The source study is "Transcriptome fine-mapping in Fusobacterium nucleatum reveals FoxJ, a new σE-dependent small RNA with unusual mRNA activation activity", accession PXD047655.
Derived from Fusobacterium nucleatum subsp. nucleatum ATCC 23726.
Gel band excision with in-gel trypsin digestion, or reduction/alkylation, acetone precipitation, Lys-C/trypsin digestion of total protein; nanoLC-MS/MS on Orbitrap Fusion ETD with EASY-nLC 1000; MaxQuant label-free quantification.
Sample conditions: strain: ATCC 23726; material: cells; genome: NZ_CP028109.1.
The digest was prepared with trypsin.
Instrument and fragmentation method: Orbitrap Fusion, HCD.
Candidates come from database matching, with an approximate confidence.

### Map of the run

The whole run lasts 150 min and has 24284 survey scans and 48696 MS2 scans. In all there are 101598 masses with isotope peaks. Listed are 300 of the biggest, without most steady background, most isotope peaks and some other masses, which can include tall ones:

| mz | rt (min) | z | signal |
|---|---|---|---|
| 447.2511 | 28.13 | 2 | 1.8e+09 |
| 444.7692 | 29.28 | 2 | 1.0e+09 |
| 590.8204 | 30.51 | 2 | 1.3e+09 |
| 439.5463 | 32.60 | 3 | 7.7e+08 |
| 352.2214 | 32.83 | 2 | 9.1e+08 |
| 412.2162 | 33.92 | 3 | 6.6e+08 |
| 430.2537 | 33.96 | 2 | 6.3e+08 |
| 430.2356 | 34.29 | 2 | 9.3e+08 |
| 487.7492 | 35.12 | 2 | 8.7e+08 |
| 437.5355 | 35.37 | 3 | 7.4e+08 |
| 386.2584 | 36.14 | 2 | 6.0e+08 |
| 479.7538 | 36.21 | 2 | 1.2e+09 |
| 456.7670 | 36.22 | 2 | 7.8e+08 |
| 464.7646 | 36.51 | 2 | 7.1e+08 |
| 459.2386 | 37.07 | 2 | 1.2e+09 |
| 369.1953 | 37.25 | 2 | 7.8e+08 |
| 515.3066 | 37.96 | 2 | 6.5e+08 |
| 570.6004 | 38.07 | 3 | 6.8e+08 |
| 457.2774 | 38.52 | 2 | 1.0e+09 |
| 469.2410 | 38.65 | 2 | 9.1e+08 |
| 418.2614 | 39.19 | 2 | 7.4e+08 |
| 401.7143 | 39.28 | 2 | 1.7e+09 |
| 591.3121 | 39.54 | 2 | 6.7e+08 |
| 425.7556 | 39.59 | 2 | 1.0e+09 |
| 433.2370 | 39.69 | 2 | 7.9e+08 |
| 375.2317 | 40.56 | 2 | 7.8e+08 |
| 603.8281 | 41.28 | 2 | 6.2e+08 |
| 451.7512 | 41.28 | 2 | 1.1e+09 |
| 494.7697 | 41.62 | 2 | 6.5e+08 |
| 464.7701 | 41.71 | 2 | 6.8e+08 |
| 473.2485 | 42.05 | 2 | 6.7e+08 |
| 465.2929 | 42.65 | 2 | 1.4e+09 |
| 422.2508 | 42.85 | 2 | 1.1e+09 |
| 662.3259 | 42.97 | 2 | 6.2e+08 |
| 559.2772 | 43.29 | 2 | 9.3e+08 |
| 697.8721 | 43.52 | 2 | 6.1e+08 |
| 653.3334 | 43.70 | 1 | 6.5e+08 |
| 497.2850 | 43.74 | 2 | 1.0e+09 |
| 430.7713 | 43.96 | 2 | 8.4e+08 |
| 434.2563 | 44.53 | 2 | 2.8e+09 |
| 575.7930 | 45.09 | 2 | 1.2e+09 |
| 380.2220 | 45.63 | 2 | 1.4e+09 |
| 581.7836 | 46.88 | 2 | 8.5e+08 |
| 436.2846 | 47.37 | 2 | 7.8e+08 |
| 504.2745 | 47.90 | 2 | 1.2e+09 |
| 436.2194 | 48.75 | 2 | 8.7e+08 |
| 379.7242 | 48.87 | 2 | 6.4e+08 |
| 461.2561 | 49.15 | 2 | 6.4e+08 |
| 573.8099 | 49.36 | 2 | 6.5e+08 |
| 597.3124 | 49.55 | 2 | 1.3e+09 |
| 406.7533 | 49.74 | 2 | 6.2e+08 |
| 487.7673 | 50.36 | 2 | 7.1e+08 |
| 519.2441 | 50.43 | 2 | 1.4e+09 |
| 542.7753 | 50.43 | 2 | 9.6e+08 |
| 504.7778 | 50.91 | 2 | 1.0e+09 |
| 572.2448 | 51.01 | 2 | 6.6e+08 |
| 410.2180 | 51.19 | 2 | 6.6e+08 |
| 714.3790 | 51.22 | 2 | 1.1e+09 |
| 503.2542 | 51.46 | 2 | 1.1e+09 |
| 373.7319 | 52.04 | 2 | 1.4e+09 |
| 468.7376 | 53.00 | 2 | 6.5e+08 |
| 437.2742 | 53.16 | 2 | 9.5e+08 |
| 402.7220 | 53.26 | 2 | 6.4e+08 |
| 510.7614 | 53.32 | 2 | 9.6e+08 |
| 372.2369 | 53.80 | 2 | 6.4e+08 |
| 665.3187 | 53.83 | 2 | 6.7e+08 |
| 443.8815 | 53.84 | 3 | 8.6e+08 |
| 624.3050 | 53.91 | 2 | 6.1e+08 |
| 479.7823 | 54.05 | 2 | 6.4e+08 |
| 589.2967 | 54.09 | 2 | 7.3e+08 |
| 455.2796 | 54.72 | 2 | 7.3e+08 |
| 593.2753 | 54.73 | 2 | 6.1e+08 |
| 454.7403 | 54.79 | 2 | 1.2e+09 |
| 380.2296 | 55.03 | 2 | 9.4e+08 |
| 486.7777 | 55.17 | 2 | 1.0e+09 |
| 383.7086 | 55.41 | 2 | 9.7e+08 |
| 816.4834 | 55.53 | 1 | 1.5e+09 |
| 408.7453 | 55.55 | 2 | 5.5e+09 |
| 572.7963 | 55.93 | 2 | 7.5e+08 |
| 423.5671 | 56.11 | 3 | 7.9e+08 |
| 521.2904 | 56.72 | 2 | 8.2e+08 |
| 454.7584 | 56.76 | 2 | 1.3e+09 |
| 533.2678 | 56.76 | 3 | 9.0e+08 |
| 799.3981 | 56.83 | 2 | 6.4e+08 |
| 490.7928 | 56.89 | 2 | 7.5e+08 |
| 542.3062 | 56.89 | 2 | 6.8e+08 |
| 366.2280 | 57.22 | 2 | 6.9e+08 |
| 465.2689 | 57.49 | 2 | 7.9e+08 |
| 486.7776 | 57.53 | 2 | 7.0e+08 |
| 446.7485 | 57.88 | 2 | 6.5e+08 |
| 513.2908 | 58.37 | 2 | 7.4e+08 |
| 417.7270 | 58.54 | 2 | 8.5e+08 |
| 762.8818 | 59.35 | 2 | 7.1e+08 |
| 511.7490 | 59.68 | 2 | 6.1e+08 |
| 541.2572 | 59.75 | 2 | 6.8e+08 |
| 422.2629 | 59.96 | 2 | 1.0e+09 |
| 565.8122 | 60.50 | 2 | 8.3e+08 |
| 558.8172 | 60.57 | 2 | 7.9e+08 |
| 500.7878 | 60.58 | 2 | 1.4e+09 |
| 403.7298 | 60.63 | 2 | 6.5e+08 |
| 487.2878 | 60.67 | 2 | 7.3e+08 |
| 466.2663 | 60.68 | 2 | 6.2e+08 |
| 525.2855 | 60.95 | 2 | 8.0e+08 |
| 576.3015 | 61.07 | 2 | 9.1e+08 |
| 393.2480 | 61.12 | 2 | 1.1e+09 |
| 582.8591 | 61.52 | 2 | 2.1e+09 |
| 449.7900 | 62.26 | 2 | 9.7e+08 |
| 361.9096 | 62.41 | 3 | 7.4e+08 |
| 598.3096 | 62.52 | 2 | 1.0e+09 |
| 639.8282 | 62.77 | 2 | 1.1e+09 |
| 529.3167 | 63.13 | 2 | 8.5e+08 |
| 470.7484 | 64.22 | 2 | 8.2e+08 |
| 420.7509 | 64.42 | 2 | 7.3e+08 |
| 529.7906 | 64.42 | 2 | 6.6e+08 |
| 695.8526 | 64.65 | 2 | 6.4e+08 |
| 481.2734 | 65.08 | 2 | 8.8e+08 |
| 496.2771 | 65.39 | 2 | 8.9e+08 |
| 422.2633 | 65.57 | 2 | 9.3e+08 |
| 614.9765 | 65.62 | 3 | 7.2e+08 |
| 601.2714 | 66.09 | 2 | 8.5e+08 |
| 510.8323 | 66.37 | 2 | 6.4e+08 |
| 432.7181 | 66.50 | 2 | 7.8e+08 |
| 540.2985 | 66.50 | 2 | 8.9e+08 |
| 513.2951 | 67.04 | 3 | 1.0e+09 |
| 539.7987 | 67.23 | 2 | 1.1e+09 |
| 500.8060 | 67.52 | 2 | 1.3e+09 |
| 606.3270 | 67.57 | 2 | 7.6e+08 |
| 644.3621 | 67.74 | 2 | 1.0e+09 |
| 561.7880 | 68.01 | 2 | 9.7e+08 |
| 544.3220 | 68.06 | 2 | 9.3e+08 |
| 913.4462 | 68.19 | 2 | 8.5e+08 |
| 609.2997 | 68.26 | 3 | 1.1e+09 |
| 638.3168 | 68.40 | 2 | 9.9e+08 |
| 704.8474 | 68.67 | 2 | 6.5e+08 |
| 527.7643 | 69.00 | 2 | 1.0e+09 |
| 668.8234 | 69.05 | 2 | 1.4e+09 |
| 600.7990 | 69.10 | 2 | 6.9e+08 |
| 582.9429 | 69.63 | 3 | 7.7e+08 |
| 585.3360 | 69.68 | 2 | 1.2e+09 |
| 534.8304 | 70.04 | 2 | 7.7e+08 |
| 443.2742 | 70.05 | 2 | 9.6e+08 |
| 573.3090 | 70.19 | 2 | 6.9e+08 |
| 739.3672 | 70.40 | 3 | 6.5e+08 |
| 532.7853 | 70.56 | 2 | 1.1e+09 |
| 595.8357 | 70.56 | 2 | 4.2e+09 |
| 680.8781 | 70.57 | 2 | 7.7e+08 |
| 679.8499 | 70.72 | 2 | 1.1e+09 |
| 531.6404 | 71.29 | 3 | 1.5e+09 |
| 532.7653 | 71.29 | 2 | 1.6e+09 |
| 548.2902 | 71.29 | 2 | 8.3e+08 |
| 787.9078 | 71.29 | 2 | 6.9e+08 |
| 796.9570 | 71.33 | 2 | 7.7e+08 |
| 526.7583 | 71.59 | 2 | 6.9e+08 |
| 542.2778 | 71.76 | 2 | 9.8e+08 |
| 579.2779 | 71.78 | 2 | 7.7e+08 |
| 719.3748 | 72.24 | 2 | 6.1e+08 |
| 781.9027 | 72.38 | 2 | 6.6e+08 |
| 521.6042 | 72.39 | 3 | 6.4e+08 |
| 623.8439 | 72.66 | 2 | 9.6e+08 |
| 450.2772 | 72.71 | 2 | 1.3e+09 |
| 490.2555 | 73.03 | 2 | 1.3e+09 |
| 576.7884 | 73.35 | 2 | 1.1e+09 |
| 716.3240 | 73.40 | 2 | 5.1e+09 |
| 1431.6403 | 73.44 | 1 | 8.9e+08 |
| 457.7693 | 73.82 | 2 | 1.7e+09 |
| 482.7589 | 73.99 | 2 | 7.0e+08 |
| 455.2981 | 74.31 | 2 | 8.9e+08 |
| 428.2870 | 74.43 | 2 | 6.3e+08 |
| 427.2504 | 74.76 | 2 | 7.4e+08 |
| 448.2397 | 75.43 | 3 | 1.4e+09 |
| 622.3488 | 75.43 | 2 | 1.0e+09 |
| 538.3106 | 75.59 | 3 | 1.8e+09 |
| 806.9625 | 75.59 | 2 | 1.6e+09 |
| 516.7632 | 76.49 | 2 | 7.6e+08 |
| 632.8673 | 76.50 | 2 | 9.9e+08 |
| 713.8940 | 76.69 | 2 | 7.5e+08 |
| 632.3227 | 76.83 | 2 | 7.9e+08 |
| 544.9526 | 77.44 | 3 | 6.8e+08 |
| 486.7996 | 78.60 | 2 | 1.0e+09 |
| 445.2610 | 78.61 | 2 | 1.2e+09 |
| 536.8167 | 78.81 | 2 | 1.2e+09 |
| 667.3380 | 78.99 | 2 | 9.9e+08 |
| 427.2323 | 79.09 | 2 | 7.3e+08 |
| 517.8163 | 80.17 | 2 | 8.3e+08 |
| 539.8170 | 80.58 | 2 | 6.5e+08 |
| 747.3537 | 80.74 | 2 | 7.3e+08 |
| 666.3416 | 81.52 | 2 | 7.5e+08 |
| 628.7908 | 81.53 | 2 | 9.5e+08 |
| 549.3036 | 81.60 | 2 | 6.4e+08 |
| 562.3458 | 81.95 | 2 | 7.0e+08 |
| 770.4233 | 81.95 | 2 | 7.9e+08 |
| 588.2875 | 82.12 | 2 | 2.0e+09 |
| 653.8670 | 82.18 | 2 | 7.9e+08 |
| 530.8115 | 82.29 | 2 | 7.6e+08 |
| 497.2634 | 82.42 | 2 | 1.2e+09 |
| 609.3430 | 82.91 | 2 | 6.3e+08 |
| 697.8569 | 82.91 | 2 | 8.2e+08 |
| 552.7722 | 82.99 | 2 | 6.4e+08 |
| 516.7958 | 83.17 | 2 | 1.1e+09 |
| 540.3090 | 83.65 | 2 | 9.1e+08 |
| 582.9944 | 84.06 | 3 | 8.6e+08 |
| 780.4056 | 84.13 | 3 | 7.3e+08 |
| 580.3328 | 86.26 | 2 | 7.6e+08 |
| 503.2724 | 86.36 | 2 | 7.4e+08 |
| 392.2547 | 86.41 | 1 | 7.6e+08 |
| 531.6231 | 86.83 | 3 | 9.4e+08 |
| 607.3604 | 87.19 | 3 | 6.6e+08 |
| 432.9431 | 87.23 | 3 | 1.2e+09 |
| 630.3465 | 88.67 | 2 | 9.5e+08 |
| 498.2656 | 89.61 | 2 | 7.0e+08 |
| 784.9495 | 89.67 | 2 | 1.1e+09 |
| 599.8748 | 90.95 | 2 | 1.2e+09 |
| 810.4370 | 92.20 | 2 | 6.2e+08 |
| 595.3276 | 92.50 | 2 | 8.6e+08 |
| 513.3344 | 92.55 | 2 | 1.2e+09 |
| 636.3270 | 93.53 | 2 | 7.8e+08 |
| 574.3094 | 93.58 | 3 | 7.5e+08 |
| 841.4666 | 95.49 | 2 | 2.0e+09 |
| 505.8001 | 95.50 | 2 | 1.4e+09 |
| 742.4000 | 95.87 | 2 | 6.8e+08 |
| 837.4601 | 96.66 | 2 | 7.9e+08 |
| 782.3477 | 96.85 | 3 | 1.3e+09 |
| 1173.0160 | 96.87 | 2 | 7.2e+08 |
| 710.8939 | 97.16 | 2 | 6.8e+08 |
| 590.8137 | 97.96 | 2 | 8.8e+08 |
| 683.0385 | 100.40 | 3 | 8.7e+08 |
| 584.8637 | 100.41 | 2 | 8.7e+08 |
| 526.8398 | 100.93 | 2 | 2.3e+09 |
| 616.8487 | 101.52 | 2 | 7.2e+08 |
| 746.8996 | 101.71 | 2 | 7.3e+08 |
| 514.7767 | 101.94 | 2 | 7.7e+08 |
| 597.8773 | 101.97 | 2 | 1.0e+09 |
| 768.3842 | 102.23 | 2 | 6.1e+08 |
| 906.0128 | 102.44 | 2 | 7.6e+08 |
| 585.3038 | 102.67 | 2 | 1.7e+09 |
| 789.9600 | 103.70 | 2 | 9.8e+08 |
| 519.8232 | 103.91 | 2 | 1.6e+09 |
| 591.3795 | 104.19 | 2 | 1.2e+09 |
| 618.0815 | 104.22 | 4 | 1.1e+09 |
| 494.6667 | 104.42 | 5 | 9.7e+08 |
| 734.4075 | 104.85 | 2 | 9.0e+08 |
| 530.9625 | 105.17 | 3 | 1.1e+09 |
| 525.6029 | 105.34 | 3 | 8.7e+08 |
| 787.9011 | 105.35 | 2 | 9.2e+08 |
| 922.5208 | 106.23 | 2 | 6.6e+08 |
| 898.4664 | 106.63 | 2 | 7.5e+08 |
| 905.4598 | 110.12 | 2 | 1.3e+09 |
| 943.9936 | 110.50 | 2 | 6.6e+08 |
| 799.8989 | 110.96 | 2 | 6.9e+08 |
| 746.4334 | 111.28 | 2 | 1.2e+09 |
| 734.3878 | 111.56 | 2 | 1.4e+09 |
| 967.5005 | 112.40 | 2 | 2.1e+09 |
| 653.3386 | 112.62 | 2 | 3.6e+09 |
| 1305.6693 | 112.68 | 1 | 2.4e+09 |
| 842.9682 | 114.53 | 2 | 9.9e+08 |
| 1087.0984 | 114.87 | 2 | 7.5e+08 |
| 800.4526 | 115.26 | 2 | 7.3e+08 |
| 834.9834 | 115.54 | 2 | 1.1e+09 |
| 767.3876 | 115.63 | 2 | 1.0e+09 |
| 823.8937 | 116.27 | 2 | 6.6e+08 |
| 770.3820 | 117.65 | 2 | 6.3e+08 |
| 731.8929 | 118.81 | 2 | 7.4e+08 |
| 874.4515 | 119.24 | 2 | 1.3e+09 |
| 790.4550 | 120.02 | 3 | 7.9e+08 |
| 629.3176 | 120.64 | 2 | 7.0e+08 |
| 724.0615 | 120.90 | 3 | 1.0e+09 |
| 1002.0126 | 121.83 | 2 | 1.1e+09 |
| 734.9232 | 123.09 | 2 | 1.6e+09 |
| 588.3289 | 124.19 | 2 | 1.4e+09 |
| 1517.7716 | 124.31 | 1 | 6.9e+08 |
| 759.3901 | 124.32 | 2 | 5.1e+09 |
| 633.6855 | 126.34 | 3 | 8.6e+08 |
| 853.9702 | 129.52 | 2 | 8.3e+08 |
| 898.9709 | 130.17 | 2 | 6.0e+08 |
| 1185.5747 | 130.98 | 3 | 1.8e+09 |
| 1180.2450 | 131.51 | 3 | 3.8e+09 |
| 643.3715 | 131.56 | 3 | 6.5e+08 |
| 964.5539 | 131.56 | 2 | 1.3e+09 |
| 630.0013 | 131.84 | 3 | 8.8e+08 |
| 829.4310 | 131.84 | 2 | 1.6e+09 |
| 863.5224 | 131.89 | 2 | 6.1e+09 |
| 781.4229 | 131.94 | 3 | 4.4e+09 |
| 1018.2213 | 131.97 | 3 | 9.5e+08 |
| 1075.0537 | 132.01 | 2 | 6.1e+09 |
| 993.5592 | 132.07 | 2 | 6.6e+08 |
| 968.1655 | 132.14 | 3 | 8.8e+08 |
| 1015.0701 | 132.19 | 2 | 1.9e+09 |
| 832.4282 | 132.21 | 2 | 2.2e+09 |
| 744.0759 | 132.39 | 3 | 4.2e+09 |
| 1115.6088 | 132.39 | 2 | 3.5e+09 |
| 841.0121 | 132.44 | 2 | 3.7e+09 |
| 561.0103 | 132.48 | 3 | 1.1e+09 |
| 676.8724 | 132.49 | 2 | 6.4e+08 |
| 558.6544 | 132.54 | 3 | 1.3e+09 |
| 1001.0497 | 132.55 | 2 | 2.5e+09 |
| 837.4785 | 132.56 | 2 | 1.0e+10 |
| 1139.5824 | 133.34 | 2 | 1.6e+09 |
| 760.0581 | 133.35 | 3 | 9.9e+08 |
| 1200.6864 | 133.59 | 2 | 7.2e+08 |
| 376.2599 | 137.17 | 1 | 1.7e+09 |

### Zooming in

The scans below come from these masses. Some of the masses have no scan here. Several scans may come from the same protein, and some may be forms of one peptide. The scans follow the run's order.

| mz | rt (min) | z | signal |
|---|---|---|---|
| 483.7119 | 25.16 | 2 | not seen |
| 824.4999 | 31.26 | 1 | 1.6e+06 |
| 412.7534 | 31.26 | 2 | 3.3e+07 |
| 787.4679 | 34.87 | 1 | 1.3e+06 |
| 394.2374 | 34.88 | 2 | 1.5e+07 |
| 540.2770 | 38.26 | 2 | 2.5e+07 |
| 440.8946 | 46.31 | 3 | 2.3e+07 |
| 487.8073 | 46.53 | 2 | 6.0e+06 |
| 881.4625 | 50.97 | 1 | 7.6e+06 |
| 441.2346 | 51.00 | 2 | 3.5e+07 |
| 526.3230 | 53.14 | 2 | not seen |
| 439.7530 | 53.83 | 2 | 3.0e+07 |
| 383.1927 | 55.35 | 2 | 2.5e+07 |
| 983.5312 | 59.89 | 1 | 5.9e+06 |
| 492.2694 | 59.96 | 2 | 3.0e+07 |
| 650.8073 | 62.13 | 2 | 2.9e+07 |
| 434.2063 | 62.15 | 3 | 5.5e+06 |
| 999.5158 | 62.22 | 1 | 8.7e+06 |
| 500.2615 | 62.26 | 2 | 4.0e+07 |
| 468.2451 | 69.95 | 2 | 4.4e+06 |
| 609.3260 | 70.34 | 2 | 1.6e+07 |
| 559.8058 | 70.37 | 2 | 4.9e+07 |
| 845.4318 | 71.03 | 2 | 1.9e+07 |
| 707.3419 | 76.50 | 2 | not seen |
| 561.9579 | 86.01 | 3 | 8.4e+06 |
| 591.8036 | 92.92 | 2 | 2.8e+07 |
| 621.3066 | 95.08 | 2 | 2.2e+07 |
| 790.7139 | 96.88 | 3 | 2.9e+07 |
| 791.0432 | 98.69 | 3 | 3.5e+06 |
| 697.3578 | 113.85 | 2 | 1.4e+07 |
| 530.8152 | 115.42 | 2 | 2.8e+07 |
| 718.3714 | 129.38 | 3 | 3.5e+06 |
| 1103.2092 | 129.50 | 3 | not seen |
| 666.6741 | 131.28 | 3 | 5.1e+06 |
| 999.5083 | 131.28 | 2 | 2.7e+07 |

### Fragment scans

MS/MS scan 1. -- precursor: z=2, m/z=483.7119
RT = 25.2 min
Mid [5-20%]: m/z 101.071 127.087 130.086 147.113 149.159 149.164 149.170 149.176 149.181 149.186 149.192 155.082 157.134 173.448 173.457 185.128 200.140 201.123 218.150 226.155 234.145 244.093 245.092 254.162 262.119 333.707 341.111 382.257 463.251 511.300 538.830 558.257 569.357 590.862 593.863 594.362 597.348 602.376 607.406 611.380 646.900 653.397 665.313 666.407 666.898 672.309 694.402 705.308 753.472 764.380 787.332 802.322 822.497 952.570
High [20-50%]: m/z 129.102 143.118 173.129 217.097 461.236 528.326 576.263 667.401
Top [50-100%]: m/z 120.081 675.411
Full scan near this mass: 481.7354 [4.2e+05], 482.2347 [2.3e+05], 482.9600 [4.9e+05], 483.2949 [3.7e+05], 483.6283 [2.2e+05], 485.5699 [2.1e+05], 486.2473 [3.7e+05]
First choice: FNEN[Deamidated]GGEAK (99%)
Source protein: Phosphoribosylformylglycinamidine synthase (purL, D5RA32)
Fragment ions: 120.08: Imm-F, 129.10: y1-H2O, 461.24: y5, 576.26: y6, 201.12: y2-NH3, 218.15: y2, 147.11: y1, 262.12: b2, 245.09: b2-NH3, 705.31: y7, 130.09: y1-NH3, 200.14: y2-H2O, 244.09: internal GGE, 802.32: y8-NH3, 558.26: y6-H2O

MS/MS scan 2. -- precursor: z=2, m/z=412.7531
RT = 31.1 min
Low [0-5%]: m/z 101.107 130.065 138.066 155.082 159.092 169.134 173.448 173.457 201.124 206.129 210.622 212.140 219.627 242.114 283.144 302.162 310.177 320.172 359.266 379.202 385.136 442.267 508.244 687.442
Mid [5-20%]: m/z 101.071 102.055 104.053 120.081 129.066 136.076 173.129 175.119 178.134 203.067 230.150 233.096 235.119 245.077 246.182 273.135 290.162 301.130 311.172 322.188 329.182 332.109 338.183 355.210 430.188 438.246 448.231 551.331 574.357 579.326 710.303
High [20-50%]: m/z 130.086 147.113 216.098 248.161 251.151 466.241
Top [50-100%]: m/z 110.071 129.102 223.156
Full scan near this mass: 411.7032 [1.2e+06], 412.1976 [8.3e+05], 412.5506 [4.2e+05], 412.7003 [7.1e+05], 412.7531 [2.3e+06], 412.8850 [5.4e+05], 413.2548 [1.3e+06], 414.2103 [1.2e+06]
First choice: HISQIVK (99%)
Source protein: Phosphoribosylformylglycinamidine synthase (purL, D5RA32)
Fragment ions: 110.07: Imm-H, 129.10: y1-H2O, 223.16: a2, 147.11: y1, 251.15: b2, 130.09: y1-NH3, 466.24: b4, 216.10: internal SQ, 329.18: internal ISQ, 448.23: b4-H2O, 246.18: y2, 579.33: b5, 551.33: a5, 311.17: internal ISQ-H2O, 101.07: Imm-Q, 338.18: b3, 173.13: internal IS-CO, 438.25: a4, 574.36: y5, 320.17: b3-H2O, 201.12: internal IS, 359.27: y3, 101.11: Imm-K, 442.27: internal ISQI, 687.44: y6

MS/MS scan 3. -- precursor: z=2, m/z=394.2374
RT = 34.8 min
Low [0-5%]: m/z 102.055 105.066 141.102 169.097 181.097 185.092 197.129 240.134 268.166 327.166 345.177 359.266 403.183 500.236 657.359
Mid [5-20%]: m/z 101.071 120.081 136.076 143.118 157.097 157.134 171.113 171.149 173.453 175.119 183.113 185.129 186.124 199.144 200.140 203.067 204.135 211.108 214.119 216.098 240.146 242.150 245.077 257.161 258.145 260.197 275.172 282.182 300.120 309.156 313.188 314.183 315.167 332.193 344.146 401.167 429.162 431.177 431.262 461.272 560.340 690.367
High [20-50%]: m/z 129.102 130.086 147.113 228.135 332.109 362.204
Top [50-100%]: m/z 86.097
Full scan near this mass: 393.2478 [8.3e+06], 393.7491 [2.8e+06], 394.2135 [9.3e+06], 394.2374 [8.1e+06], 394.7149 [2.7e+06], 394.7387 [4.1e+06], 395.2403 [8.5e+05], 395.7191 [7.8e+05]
First choice: LNVVSQK (99%)
Source protein: Phosphoribosylformylglycinamidine synthase (purL, D5RA32)
Fragment ions: 86.10: Imm-L/I, 129.10: y1-H2O, 147.11: y1, 362.20: y3, 228.14: b2, 130.09: y1-NH3, 315.17: internal VSQ, 258.15: y2-NH3, 211.11: b2-NH3, 461.27: y4, 101.07: Imm-Q, 257.16: y2-H2O, 275.17: y2, 200.14: a2, 560.34: y5, 313.19: internal NVV, 657.36: y6-NH3, 345.18: y3-NH3

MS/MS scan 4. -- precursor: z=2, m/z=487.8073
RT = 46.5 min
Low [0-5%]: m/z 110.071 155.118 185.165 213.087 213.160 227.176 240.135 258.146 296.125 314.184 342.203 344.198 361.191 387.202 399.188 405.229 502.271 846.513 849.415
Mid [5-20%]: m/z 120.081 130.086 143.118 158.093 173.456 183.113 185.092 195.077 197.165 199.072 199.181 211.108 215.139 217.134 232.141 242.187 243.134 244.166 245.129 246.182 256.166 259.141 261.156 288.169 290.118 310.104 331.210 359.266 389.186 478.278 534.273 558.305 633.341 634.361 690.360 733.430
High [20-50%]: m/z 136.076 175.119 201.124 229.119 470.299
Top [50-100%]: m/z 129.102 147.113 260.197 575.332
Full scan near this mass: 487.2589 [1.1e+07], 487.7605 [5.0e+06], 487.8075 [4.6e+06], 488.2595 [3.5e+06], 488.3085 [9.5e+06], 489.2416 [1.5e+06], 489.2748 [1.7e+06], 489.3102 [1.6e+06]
First choice: KIVSAMVVK (90%)
Source protein: Phosphoribosylformylglycinamidine synthase (purL, D5RA32)
Fragment ions: 129.10: y1-H2O, 147.11: y1, 130.09: y1-NH3, 246.18: y2, 242.19: b2, 733.43: y7, 634.36: y6, 846.51: y8

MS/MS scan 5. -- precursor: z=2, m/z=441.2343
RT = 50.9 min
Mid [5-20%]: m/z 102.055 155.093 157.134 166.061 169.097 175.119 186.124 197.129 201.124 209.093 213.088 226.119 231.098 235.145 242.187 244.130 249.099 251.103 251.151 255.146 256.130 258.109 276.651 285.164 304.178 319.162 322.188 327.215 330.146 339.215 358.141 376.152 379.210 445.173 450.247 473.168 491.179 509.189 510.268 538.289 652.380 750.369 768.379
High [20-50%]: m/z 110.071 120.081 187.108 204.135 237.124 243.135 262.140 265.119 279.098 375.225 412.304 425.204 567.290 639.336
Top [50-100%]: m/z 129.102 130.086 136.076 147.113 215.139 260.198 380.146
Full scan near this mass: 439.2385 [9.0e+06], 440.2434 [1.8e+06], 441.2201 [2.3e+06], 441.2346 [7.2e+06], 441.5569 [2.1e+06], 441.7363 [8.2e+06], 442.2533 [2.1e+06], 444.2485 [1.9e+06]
First choice: IETYDIK (98%)
Source protein: Phosphoribosylformylglycinamidine synthase (purL, D5RA32)
Fragment ions: 147.11: y1, 136.08: Imm-Y, 380.15: internal TYD, 129.10: y1-H2O, 260.20: y2, 215.14: a2, 130.09: y1-NH3, 375.23: y3, 243.14: b2, 639.34: y5, 509.19: internal ETYD, 538.29: y4, 768.38: y6, 102.06: Imm-E, 242.19: y2-H2O, 750.37: y6-H2O

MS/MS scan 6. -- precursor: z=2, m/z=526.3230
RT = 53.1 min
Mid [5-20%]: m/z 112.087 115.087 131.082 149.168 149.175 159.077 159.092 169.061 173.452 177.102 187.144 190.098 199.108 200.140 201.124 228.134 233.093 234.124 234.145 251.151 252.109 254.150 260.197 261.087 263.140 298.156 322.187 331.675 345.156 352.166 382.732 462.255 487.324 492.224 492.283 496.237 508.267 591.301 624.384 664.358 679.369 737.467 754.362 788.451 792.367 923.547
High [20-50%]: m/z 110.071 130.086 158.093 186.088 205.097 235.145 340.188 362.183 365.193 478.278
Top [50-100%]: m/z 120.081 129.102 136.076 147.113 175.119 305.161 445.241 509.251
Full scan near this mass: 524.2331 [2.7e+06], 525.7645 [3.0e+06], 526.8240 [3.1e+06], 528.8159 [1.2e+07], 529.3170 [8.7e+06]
First choice: KWLHNIIK (99%)
Source protein: Phosphoribosylformylglycinamidine synthase (purL, D5RA32)
Fragment ions: 129.10: y1-H2O, 147.11: y1, 130.09: y1-NH3, 340.19: b5²⁺, 110.07: Imm-H, 737.47: y6, 260.20: y2, 624.38: y5, 159.09: Imm-W, 331.68: b5-NH3²⁺, 923.55: y7, 487.32: y4, 298.16: b2-NH3, 679.37: b5

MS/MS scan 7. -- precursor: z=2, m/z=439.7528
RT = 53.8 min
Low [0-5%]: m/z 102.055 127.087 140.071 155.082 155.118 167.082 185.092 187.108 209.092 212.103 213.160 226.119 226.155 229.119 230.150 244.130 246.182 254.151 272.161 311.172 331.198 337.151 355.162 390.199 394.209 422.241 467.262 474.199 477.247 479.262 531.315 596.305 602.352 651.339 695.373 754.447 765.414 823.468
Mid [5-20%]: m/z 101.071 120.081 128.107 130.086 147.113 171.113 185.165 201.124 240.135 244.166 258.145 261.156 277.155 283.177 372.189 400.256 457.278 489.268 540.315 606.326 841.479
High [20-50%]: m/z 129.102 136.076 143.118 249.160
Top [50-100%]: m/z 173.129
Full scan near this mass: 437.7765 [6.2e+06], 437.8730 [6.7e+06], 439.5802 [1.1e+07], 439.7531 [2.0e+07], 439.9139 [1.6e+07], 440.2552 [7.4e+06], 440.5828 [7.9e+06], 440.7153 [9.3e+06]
First choice: IYLVENK (99%)
Source protein: Phosphoribosylformylglycinamidine synthase (purL, D5RA32)
Fragment ions: 136.08: Imm-Y, 129.10: y1-H2O, 249.16: a2, 261.16: y2, 147.11: y1, 372.19: y3-H2O, 277.16: b2, 130.09: y1-NH3, 489.27: y4, 390.20: y3, 602.35: y5, 244.13: y2-NH3, 765.41: y6, 102.06: Imm-E

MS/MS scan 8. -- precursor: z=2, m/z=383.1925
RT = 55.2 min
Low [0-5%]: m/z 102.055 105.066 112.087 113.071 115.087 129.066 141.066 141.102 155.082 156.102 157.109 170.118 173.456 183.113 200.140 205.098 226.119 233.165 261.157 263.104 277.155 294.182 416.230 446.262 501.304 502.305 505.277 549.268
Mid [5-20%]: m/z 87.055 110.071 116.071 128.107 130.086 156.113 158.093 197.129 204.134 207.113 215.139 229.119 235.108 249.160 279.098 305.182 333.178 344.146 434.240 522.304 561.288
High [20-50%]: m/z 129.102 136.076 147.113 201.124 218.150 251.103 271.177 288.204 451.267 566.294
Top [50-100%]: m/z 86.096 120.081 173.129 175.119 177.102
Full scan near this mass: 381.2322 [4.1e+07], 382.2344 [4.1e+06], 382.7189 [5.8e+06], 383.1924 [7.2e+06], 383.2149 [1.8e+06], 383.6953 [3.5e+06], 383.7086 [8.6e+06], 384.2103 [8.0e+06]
First choice: GFDLDAK (98%)
Source protein: Phosphoribosylformylglycinamidine synthase (purL, D5RA32)
Fragment ions: 120.08: Imm-F, 86.10: Imm-L/I, 177.10: a2, 201.12: y2-NH3, 129.10: y1-H2O, 218.15: y2, 147.11: y1, 344.15: internal DLD, 130.09: y1-NH3, 333.18: y3, 561.29: y5, 205.10: b2, 200.14: y2-H2O, 446.26: y4

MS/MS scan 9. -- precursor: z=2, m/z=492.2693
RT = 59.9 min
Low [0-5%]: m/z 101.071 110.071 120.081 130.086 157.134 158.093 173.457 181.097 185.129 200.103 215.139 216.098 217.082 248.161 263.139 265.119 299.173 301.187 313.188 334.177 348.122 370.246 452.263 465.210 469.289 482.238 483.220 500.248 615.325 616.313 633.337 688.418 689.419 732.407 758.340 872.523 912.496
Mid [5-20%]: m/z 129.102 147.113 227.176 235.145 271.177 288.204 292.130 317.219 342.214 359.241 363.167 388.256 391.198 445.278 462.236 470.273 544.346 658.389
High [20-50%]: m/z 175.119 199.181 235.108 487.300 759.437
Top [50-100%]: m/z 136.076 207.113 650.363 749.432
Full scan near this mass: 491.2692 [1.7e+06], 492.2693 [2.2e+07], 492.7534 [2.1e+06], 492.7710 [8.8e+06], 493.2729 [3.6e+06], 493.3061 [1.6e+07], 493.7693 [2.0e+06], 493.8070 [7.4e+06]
First choice: AYVYQAIR (99%)
Source protein: Phosphoribosylformylglycinamidine synthase (purL, D5RA32)
Fragment ions: 136.08: Imm-Y, 207.11: a2, 650.36: y5, 749.43: y6, 235.11: b2, 487.30: y4, 175.12: y1, 235.15: internal YV-CO, 359.24: y3, 292.13: internal YQ, 363.17: internal YQA, 271.18: y2-NH3, 342.21: y3-NH3, 470.27: y4-NH3, 462.24: internal VYQA, 391.20: internal VYQ, 288.20: y2, 263.14: internal YV, 633.34: y5-NH3, 158.09: y1-NH3, 101.07: Imm-Q, 912.50: y7, 334.18: b3, 185.13: internal AI, 469.29: y4-H2O, 200.10: internal QA, 157.13: internal AI-CO, 732.41: y6-NH3, 313.19: internal QAI

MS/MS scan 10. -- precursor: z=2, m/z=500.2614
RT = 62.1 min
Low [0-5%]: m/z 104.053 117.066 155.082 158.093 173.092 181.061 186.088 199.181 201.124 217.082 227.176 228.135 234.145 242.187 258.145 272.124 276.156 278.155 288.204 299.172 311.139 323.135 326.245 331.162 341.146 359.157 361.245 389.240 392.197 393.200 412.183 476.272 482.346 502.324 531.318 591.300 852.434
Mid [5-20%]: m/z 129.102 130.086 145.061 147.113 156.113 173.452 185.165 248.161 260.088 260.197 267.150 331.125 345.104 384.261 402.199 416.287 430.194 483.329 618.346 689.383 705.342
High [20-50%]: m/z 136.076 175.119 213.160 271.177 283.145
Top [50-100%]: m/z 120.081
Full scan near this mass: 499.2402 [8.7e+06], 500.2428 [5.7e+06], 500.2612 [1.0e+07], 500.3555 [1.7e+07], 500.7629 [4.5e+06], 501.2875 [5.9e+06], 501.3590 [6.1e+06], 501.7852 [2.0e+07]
First choice: FYASDGVLK (99%)
Source protein: Phosphoribosylformylglycinamidine synthase (purL, D5RA32)
Fragment ions: 120.08: Imm-F, 136.08: Imm-Y, 283.15: a2, 213.16: internal VL, 689.38: y7, 260.20: y2, 147.11: y1, 260.09: internal SDG, 129.10: y1-H2O, 416.29: y4, 185.17: internal VL-CO, 618.35: y6, 331.13: internal ASDG, 130.09: y1-NH3, 359.16: internal SDGV, 311.14: b2, 531.32: y5, 272.12: internal DGV, 242.19: y2-H2O

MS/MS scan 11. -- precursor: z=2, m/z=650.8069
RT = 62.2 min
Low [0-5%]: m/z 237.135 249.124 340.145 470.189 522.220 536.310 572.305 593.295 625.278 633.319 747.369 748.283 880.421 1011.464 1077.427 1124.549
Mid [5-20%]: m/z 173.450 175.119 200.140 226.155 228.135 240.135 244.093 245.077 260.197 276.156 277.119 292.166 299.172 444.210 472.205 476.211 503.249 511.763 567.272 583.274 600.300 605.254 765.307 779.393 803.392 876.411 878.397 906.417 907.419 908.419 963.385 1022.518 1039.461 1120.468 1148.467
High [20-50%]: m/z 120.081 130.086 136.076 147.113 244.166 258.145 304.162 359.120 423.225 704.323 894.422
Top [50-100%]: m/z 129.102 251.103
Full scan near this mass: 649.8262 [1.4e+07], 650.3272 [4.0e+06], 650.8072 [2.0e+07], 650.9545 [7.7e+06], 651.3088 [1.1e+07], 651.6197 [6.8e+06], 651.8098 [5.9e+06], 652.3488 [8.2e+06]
First choice: DYKDENIFEK (99%)
Source protein: Phosphoribosylformylglycinamidine synthase (purL, D5RA32)
Fragment ions: 129.10: y1-H2O, 251.10: a2, 147.11: y1, 894.42: y7, 423.23: y3, 120.08: Imm-F, 130.09: y1-NH3, 359.12: internal DEN, 258.15: y2-H2O, 136.08: Imm-Y, 200.14: internal NI-CO, 276.16: y2, 1022.52: y8, 511.76: y8²⁺, 228.14: internal NI, 779.39: y6, 472.21: internal DENI, 765.31: b6, 878.40: b7, 245.08: internal DE, 277.12: internal FE, 292.17: internal YK, 503.25: y8-NH3²⁺, 876.41: y7-H2O, 244.09: internal EN, 522.22: b4, 593.30: y9²⁺, 536.31: y4, 249.12: internal FE-CO, 748.28: b6-NH3
Likely interfering peptide: SSDC[Carbamidomethyl]RDLENAVVEGDER (3+, m/z 650.95): 175.12: y1, 304.16: y2, 476.21: y4, 605.25: y5, 704.32: y6, 803.39: y7, 963.39: b8, 1077.43: b9, 1148.47: b10

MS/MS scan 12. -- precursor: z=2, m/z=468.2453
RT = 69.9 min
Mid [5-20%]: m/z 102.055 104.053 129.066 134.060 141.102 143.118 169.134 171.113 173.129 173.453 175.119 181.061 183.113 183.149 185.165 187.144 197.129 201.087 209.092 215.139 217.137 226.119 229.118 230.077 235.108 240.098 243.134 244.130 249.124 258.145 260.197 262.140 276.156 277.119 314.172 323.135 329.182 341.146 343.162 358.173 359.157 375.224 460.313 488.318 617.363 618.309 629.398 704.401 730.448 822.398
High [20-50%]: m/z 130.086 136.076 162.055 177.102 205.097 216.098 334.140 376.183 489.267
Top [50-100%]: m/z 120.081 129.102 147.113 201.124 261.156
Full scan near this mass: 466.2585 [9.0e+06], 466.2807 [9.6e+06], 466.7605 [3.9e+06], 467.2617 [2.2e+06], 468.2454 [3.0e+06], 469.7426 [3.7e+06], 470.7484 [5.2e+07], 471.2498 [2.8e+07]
First choice: LGFEIN[Deamidated]NK (60%); else LGFEINN[Deamidated]K (35%)
Source protein: Phosphoribosylformylglycinamidine synthase (purL, D5RA32)
Fragment ions for the leading candidate: 120.08: Imm-F, 261.16: y2, 129.10: y1-H2O, 147.11: y1, 376.18: y3, 130.09: y1-NH3, 334.14: internal GFE, 489.27: y4, 143.12: a2, 171.11: b2, 244.13: y2-NH3, 102.06: Imm-E, 822.40: y7, 359.16: y3-NH3, 618.31: y5, 343.16: internal IN[Deamidated]N, 358.17: y3-H2O

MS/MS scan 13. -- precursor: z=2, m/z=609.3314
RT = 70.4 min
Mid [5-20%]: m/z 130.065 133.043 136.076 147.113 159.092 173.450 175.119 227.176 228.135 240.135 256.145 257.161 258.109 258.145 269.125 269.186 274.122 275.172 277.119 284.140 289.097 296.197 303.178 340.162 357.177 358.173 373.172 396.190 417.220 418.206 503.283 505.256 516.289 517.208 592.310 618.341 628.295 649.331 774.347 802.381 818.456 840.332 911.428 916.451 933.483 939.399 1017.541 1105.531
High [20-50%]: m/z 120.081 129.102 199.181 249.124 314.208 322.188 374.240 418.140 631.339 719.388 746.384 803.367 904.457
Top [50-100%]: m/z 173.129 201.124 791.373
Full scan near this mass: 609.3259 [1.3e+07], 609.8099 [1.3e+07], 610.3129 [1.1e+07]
First choice: SLLLC[Carbamidomethyl]GAEVQK (99%)
Source protein: Phosphoribosylformylglycinamidine synthase (purL, D5RA32)
Fragment ions: 201.12: b2, 173.13: a2, 791.37: y7, 314.21: b3, 631.34: y6, 904.46: y8, 418.14: internal C[Carbamidomethyl]GAE, 129.10: y1-H2O, 374.24: y3, 258.15: y2-NH3, 147.11: y1, 289.10: internal C[Carbamidomethyl]GA, 275.17: y2, 1017.54: y9, 257.16: y2-H2O, 258.11: internal GAE, 503.28: y4, 774.35: y7-NH3, 133.04: Imm-C(cam), 357.18: internal EVQ, 296.20: b3-H2O, 396.19: y7²⁺
Likely interfering peptide: GGTAAIPGPFGSGK (2+, m/z 608.82): 358.17: b5, 592.31: y6, 649.33: y7, 746.38: y8

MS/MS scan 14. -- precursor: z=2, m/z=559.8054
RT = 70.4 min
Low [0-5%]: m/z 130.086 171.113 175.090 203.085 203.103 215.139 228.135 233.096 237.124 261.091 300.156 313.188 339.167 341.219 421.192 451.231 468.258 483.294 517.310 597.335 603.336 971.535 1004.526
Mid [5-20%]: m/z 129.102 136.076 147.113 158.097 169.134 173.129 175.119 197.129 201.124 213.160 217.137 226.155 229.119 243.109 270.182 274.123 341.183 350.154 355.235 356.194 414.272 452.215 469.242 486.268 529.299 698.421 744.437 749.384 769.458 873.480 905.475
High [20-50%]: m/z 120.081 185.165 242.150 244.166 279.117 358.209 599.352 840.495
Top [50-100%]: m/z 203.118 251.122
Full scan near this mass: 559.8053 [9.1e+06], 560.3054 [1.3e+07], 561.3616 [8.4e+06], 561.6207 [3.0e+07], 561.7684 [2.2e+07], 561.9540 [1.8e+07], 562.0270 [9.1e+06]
First choice: FMAAVLQNPK (99%)
Source protein: Phosphoribosylformylglycinamidine synthase (purL, D5RA32)
Fragment ions: 251.12: a2, 244.17: y2, 120.08: Imm-F, 279.12: b2, 840.50: y8, 185.17: internal VL-CO, 599.35: y5, 242.15: internal LQ, 358.21: y3, 698.42: y6, 769.46: y7, 350.15: b3, 129.10: y1-H2O, 486.27: y4, 341.18: y3-NH3, 213.16: internal VL, 147.11: y1, 469.24: y4-NH3, 226.16: y2-H2O, 356.19: internal LQN, 243.11: internal QN, 274.12: internal MAA, 355.24: internal AAVL, 341.22: internal VLQ, 468.26: y4-H2O, 203.09: internal MA, 175.09: internal MA-CO, 130.09: y1-NH3, 171.11: internal AV, 421.19: b4, 971.54: y9
Likely interfering peptide: IMENLTQIR (2+, m/z 559.31): 175.12: y1, 517.31: y4, 744.44: y6, 873.48: y7, 1004.53: y8

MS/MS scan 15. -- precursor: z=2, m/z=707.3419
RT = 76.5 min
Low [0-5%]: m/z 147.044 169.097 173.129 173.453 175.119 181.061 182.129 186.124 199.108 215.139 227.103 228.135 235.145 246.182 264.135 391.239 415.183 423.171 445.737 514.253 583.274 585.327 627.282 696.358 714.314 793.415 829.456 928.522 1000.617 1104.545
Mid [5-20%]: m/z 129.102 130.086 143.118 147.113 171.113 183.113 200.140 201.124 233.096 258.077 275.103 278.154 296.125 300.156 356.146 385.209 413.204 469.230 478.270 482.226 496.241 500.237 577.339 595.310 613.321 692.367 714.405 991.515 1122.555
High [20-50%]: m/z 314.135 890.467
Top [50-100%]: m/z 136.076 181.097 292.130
First choice: YQMTPTDVSIMK (99%)
Source protein: Phosphoribosylformylglycinamidine synthase (purL, D5RA32)
Fragment ions: 136.08: Imm-Y, 292.13: b2, 181.10: internal TP-H2O, 890.47: y8, 314.14: internal PTD, 478.27: y4, 275.10: b2-NH3, 129.10: y1-H2O, 1122.56: y10, 413.20: internal PTDV, 991.52: y9, 147.11: y1, 577.34: y5, 278.15: y2, 500.24: internal PTDVS, 171.11: internal TP-CO, 233.10: internal MT, 130.09: y1-NH3, 692.37: y6, 183.11: internal SI-H2O, 300.16: internal TPT, 613.32: internal PTDVSI, 201.12: internal SI, 296.13: internal PTD-H2O, 391.24: y3, 445.74: y8²⁺, 423.17: b3, 199.11: internal TP, 264.14: a2, 793.42: y7, 173.13: internal SI-CO, 415.18: internal TPTD, 1104.55: y10-H2O

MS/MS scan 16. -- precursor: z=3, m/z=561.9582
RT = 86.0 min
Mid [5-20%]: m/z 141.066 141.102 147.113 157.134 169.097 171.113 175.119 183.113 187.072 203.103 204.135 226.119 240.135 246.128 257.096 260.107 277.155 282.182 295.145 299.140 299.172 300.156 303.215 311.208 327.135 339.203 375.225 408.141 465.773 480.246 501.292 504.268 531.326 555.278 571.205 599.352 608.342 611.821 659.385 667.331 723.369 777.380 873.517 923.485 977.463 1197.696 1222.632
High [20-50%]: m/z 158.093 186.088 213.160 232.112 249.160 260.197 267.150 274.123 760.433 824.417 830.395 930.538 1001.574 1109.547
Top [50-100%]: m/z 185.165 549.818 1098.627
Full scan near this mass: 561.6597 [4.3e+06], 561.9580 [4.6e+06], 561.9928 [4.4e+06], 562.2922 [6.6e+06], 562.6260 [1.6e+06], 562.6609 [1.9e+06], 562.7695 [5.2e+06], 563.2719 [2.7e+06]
First choice: NAIYLGEVTDKFEGK (99%)
Source protein: Phosphoribosylformylglycinamidine synthase (purL, D5RA32)
Fragment ions: 158.09: a2, 232.11: y4-NH3²⁺, 1109.55: y10, 186.09: b2, 824.42: y7, 299.17: b3, 204.14: y2, 923.49: y8, 555.28: y10²⁺, 608.34: y5, 147.11: y1, 723.37: y6, 480.25: y4, 1222.63: y11, 611.82: y11²⁺, 300.16: internal LGE
Likely interfering peptide: VIIC[Carbamidomethyl]VPAGITQVEKR (3+, m/z 561.66): 175.12: y1, 213.16: b2, 303.22: y2, 531.33: y4, 659.39: y5, 760.43: y6, 873.52: y7, 930.54: y8, 1001.57: y9, 1098.63: y10, 1197.70: y11

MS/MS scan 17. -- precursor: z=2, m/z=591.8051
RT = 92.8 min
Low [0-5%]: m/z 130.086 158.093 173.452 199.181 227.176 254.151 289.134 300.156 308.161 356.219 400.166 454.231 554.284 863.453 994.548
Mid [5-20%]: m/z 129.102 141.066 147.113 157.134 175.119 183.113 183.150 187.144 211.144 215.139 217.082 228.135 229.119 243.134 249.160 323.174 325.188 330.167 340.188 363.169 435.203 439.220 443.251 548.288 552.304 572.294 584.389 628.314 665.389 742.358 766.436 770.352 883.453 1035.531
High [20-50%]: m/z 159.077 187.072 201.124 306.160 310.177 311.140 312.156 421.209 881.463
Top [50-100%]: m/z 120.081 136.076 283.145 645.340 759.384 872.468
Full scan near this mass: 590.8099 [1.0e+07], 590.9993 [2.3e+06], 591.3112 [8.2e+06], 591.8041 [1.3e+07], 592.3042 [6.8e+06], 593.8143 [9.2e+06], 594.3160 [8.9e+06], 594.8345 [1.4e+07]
First choice: FYINPIEMR (99%)
Source protein: Phosphoribosylformylglycinamidine synthase (purL, D5RA32)
Fragment ions: 283.15: a2, 645.34: y5, 136.08: Imm-Y, 872.47: y7, 759.38: y6, 120.08: Imm-F, 311.14: b2, 306.16: y2, 175.12: y1, 742.36: y6-NH3, 340.19: internal PIE, 628.31: y5-NH3, 215.14: internal IE-CO, 435.20: y3, 323.17: y5²⁺, 228.14: internal IN, 243.13: internal IE, 1035.53: y8, 183.15: internal PI-CO, 548.29: y4, 325.19: internal INP, 211.14: internal PI, 158.09: y1-NH3, 454.23: internal NPIE, 289.13: y2-NH3
Likely interfering peptide: DAIDTLIEYK (2+, m/z 590.81): 147.11: y1, 187.07: b2, 300.16: b3, 310.18: y2, 439.22: y3, 552.30: y4, 665.39: y5, 766.44: y6, 881.46: y7, 994.55: y8

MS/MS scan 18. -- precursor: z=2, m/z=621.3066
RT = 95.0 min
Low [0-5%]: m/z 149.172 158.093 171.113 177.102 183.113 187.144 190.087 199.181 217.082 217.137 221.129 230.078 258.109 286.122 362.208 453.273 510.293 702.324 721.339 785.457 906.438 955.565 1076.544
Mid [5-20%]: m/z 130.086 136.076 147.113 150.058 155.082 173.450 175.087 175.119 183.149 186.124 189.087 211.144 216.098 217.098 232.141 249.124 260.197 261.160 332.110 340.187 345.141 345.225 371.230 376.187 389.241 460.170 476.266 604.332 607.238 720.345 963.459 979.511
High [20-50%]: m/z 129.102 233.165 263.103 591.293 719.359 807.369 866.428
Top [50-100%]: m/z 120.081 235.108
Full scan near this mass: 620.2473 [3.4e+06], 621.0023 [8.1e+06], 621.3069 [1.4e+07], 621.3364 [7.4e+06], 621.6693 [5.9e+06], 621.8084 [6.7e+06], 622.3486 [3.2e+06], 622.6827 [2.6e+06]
First choice: DFLFDSQELK (99%)
Source protein: Phosphoribosylformylglycinamidine synthase (purL, D5RA32)
Fragment ions: 235.11: a2, 120.08: Imm-F, 263.10: b2, 129.10: y1-H2O, 866.43: y7, 719.36: y6, 604.33: y5, 260.20: y2, 147.11: y1, 460.17: internal DSQE, 345.14: internal SQE, 376.19: b3, 979.51: y8, 371.23: y3-H2O, 216.10: internal SQ, 130.09: y1-NH3, 389.24: y3, 258.11: internal QE
Likely interfering peptide: FLGKPLELGVSEDMIGR (3+, m/z 621.00): 175.12: y1, 232.14: y2, 261.16: b2, 345.23: y3, 476.27: y4, 591.29: y5, 785.46: b7, 807.37: y7, 906.44: y8, 955.57: b9, 963.46: y9, 1076.54: y10

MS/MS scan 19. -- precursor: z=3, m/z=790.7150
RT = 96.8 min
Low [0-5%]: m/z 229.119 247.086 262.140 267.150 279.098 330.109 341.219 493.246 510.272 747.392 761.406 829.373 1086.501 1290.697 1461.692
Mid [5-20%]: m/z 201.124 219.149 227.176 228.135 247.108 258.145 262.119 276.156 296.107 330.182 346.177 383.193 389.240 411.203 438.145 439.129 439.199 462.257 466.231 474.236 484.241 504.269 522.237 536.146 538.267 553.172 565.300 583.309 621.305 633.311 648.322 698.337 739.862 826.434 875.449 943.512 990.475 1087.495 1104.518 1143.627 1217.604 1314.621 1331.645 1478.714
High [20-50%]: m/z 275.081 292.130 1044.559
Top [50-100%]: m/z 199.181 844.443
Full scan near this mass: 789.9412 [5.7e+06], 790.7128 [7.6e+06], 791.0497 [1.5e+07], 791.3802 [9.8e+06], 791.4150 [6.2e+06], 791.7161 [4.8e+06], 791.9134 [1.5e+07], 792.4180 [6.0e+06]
First choice: LINC[Carbamidomethyl]YDIFNLNDNKEDIEK (99%)
Source protein: Phosphoribosylformylglycinamidine synthase (purL, D5RA32)
Fragment ions: 199.18: a2, 439.13: internal C[Carbamidomethyl]YD, 1104.52: y9, 553.17: internal NC[Carbamidomethyl]YD, 227.18: b2, 1331.65: y11, 1478.71: y12, 258.15: y2-H2O, 875.45: y7, 1217.60: y10, 276.16: y2, 990.48: y8, 633.31: y5, 504.27: y4, 739.86: y12²⁺, 389.24: y3, 1087.50: y9-NH3, 438.15: internal NC[Carbamidomethyl]Y, 1314.62: y11-NH3, 341.22: b3, 761.41: y6, 1086.50: y9-H2O, 1461.69: y12-NH3
Likely interfering peptide: SGFFVTVPVGETVDK (2+, m/z 791.41): 262.14: y2, 292.13: b3, 439.20: b4, 462.26: y4, 538.27: b5, 648.32: y6, 747.39: y7, 844.44: y8, 943.51: y9, 1044.56: y10, 1143.63: y11, 1290.70: y12

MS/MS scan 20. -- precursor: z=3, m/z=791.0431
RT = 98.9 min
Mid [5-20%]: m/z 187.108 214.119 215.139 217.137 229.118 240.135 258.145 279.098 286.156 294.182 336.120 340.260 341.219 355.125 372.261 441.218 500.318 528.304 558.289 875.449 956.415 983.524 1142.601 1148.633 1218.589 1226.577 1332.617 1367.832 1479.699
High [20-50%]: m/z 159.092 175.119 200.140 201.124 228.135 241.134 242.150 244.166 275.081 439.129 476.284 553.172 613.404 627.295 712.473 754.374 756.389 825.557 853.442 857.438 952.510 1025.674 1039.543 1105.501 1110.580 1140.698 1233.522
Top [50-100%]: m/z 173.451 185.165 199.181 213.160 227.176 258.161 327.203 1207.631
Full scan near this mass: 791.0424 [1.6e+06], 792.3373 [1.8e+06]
Compared with scan 19, the neutral mass is about 0.98 Da heavier. The peaks in common include scan 19's b2, b3 and y7. Moved by the same mass: that scan's y9 to 1105.50, y10 to 1218.59, y12 to 1479.70.
First choice: LINC[Carbamidomethyl]YDIFNLN[Deamidated]DNKEDIEK (85%); else other (15%)
Source protein: Phosphoribosylformylglycinamidine synthase (purL, D5RA32)
Fragment ions: 199.18: a2, 227.18: b2, 1105.50: y9, 857.44: y7-H2O, 1218.59: y10, 341.22: b3, 1479.70: y12, 258.15: y2-H2O, 875.45: y7

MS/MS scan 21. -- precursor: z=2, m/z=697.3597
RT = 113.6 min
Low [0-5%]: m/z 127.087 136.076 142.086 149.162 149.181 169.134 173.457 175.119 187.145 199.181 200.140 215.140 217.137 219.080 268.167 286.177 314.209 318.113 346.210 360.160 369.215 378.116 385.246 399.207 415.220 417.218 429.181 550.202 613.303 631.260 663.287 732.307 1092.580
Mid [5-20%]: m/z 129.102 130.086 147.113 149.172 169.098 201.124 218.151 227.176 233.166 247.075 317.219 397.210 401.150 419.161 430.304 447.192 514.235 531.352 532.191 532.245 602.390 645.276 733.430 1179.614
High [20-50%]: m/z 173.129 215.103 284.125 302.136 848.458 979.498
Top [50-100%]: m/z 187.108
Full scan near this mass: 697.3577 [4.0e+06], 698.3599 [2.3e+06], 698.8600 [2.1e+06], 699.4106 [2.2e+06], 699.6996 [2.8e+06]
First choice: DVSLMDMATIVAK (99%)
Source protein: Phosphoribosylformylglycinamidine synthase (purL, D5RA32)
Fragment ions: 187.11: a2, 284.13: b3-H2O, 215.10: b2, 302.14: b3, 979.50: y9, 848.46: y8, 317.22: y3, 201.12: y2-NH3, 218.15: y2, 397.21: b4-H2O, 733.43: y7, 147.11: y1, 531.35: y5, 602.39: y6, 430.30: y4, 419.16: internal DMAT, 129.10: y1-H2O, 247.08: internal MD, 447.19: internal SLMD, 1179.61: y11, 130.09: y1-NH3, 360.16: internal LMD, 318.11: internal DMA, 268.17: internal ATI-H2O, 378.12: internal MDM, 215.14: internal TI, 1092.58: y10, 219.08: internal MD-CO, 417.22: internal MATI, 415.22: b4, 314.21: internal TIV, 286.18: internal ATI, 385.25: internal ATIV, 187.15: internal TI-CO, 200.14: y2-H2O

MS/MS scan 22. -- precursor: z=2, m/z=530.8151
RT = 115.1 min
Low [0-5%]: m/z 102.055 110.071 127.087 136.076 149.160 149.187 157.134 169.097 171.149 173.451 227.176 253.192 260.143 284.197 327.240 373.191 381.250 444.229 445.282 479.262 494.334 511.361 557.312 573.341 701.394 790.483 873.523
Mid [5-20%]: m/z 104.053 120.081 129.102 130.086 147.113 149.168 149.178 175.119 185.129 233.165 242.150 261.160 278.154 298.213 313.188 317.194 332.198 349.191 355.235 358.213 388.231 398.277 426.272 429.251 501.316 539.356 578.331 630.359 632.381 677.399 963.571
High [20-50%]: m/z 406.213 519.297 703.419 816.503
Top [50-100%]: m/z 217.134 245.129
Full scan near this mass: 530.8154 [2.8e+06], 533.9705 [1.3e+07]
First choice: PFLALLGAMK (99%)
Source protein: Phosphoribosylformylglycinamidine synthase (purL, D5RA32)
Fragment ions: 217.13: a2, 245.13: b2, 406.21: y4, 816.50: y8, 703.42: y7, 519.30: y5, 147.11: y1, 278.15: y2, 129.10: y1-H2O, 632.38: y6, 120.08: Imm-F, 358.21: b3, 963.57: y9, 332.20: internal FLA, 349.19: y3, 185.13: internal LA, 242.15: internal LGA, 298.21: internal LAL, 355.24: internal ALLG, 130.09: y1-NH3, 429.25: b4, 233.17: internal FL-CO, 261.16: internal FL, 104.05: Imm-M, 373.19: internal LGAM, 157.13: internal LA-CO, 260.14: y2-H2O, 445.28: internal FLAL, 284.20: internal LLG, 227.18: internal LL

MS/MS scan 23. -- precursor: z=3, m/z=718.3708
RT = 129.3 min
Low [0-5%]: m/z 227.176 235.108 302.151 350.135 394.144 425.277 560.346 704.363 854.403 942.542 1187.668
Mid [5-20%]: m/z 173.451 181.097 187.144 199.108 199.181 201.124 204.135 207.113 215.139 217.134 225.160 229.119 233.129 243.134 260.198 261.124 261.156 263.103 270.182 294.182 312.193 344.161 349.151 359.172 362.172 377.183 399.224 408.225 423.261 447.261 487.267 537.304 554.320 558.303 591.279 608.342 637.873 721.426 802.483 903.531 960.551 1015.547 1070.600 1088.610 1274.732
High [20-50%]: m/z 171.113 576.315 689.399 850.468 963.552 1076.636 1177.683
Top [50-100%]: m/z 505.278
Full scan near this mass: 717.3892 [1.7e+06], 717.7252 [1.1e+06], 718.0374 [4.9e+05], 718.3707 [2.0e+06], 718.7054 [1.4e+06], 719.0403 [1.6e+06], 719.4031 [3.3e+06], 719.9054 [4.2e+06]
First choice: GLVEMFDSSVGAGTILAPFGGK (99%)
Source protein: Phosphoribosylformylglycinamidine synthase (purL, D5RA32)
Fragment ions: 505.28: y5, 576.32: y6, 689.40: y7, 171.11: b2, 261.16: y3, 270.18: b3, 229.12: internal VE, 408.23: y4, 1070.60: y12-H2O, 187.14: internal TI-CO, 802.48: y8, 960.55: y10, 1088.61: y12, 215.14: internal TI, 201.12: internal VE-CO, 263.10: internal FD, 399.22: b4, 199.18: internal IL-CO, 204.14: y2, 903.53: y9, 359.17: internal PFGG, 302.15: internal PFG, 394.14: internal MFD, 235.11: internal FD-CO, 227.18: internal IL, 350.14: internal FDS, 942.54: y10-H2O

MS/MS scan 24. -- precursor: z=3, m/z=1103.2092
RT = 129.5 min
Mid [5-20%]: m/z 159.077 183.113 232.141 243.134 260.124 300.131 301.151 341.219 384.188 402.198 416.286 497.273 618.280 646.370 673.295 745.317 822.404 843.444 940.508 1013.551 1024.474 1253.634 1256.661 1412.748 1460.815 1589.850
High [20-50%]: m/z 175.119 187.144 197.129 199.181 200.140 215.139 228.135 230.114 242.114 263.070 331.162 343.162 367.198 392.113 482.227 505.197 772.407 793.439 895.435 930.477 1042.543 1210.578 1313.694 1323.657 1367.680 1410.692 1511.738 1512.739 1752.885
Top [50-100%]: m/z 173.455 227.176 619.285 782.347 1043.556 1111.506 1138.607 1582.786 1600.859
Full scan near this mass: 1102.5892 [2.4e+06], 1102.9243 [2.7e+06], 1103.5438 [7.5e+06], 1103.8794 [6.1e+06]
First choice: ITTGAASGYASYGNQIGIATSLVSEIYHDGYK (90%)
Source protein: Phosphoribosylformylglycinamidine synthase (purL, D5RA32)
Fragment ions: 1111.51: y9, 619.29: y5, 782.35: y6, 1582.79: y14, 1752.89: y16, 1210.58: y10, 895.44: y7, 1512.74: y13+i, 367.20: y3, 1511.74: y13, 1410.69: y12, 230.11: internal TGA, 1323.66: y11, 331.16: internal TTGA, 482.23: y4, 242.11: internal TTG-H2O, 187.14: a2, 197.13: b2-H2O, 215.14: b2, 301.15: internal TGAA, 1024.47: y8, 497.27: b6-H2O, 300.13: internal GNQ, 822.40: b9, 260.12: internal TTG

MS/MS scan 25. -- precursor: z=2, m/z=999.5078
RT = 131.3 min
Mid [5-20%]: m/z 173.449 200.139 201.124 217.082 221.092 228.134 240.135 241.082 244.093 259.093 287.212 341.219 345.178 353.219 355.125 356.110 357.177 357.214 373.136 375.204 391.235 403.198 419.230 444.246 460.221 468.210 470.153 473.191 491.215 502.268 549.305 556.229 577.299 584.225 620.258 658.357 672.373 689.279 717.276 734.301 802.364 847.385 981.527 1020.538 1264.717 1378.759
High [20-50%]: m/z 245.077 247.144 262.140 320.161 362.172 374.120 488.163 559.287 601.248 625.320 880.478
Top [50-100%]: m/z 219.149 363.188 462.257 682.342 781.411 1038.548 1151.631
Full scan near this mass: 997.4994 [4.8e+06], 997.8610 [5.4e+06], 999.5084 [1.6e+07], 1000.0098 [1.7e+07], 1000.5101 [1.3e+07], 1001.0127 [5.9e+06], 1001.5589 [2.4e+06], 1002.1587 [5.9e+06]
First choice: FVDEENLLGTVVGYVTDK (99%)
Source protein: Phosphoribosylformylglycinamidine synthase (purL, D5RA32)
Fragment ions: 1038.55: y10, 682.34: y6, 363.19: y3, 219.15: a2, 1151.63: y11, 462.26: y4, 781.41: y7, 245.08: internal DE, 362.17: b3, 262.14: y2, 374.12: internal DEE, 247.14: b2, 320.16: internal VGY, 625.32: y5, 880.48: y8, 488.16: internal DEEN, 981.53: y9, 217.08: internal TD, 355.13: internal EEN-H2O, 244.09: internal EN, 847.39: b7, 491.22: b4, 1264.72: y12, 357.18: internal ENL, 419.23: internal VVGY, 620.26: b5, 228.13: internal NL, 1378.76: y13, 373.14: internal EEN, 717.28: b6-NH3, 1020.54: y10-H2O, 734.30: b6, 356.11: internal DEE-H2O, 201.12: internal TV, 259.09: internal EE, 444.25: y4-H2O, 357.21: internal GTVV, 473.19: internal VDEE, 221.09: internal GY, 341.22: internal NLL, 241.08: internal EE-H2O, 200.14: internal NL-CO, 345.18: y3-H2O

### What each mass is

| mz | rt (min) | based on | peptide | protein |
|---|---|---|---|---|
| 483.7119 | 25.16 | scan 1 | FNEN[Deamidated]GGEAK | purL |
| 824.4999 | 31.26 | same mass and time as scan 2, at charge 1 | HISQIVK | purL |
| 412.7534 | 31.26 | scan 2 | HISQIVK | purL |
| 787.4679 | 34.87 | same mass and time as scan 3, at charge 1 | LNVVSQK | purL |
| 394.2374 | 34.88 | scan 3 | LNVVSQK | purL |
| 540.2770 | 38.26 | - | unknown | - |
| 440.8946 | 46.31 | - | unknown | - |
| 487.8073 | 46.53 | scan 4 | KIVSAMVVK | purL |
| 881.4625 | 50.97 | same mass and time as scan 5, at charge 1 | IETYDIK | purL |
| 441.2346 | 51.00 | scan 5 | IETYDIK | purL |
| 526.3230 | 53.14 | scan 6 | KWLHNIIK | purL |
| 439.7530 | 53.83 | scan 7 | IYLVENK | purL |
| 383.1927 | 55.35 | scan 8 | GFDLDAK | purL |
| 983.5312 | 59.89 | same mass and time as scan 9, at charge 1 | AYVYQAIR | purL |
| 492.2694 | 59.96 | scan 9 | AYVYQAIR | purL |
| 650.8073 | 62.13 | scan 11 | DYKDENIFEK | purL |
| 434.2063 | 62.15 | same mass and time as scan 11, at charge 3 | DYKDENIFEK | purL |
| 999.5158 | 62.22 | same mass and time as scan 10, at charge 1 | FYASDGVLK | purL |
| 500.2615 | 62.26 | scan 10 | FYASDGVLK | purL |
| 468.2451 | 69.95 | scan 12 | LGFEIN[Deamidated]NK (site uncertain) | purL |
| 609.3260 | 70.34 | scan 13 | SLLLC[Carbamidomethyl]GAEVQK | purL |
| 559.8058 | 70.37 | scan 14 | FMAAVLQNPK | purL |
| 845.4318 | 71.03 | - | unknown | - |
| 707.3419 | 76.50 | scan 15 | YQMTPTDVSIMK | purL |
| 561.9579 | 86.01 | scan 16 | NAIYLGEVTDKFEGK | purL |
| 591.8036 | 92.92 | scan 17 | FYINPIEMR | purL |
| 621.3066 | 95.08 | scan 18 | DFLFDSQELK | purL |
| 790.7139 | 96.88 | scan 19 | LINC[Carbamidomethyl]YDIFNLNDNKEDIEK | purL |
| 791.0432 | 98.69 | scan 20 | LINC[Carbamidomethyl]YDIFNLN[Deamidated]DNKEDIEK | purL |
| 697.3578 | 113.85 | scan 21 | DVSLMDMATIVAK | purL |
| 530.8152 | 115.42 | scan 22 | PFLALLGAMK | purL |
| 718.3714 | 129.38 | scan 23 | GLVEMFDSSVGAGTILAPFGGK | purL |
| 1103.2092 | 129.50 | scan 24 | ITTGAASGYASYGNQIGIATSLVSEIYHDGYK | purL |
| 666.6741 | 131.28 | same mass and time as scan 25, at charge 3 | FVDEENLLGTVVGYVTDK | purL |
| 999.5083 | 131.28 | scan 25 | FVDEENLLGTVVGYVTDK | purL |

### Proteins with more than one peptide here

- Scans 1, 2, 3, 4, 5, 6, 7, 8, 9, 10, 11, 12, 13, 14, 15, 16, 17, 18, 19, 20, 21, 22, 23, 24 and 25: 24 peptides of Phosphoribosylformylglycinamidine synthase (purL, D5RA32). These scans cover residues 17-23, 42-60, 141-149, 269-281, 358-365, 389-420, 475-485, 572-589, 624-633, 644-692, 765-774, 828-834, 839-848, 862-870, 887-894, 918-932, 963-969, 1007-1015, 1062-1071, 1125-1131 and 1162-1170 of its 1249 residues.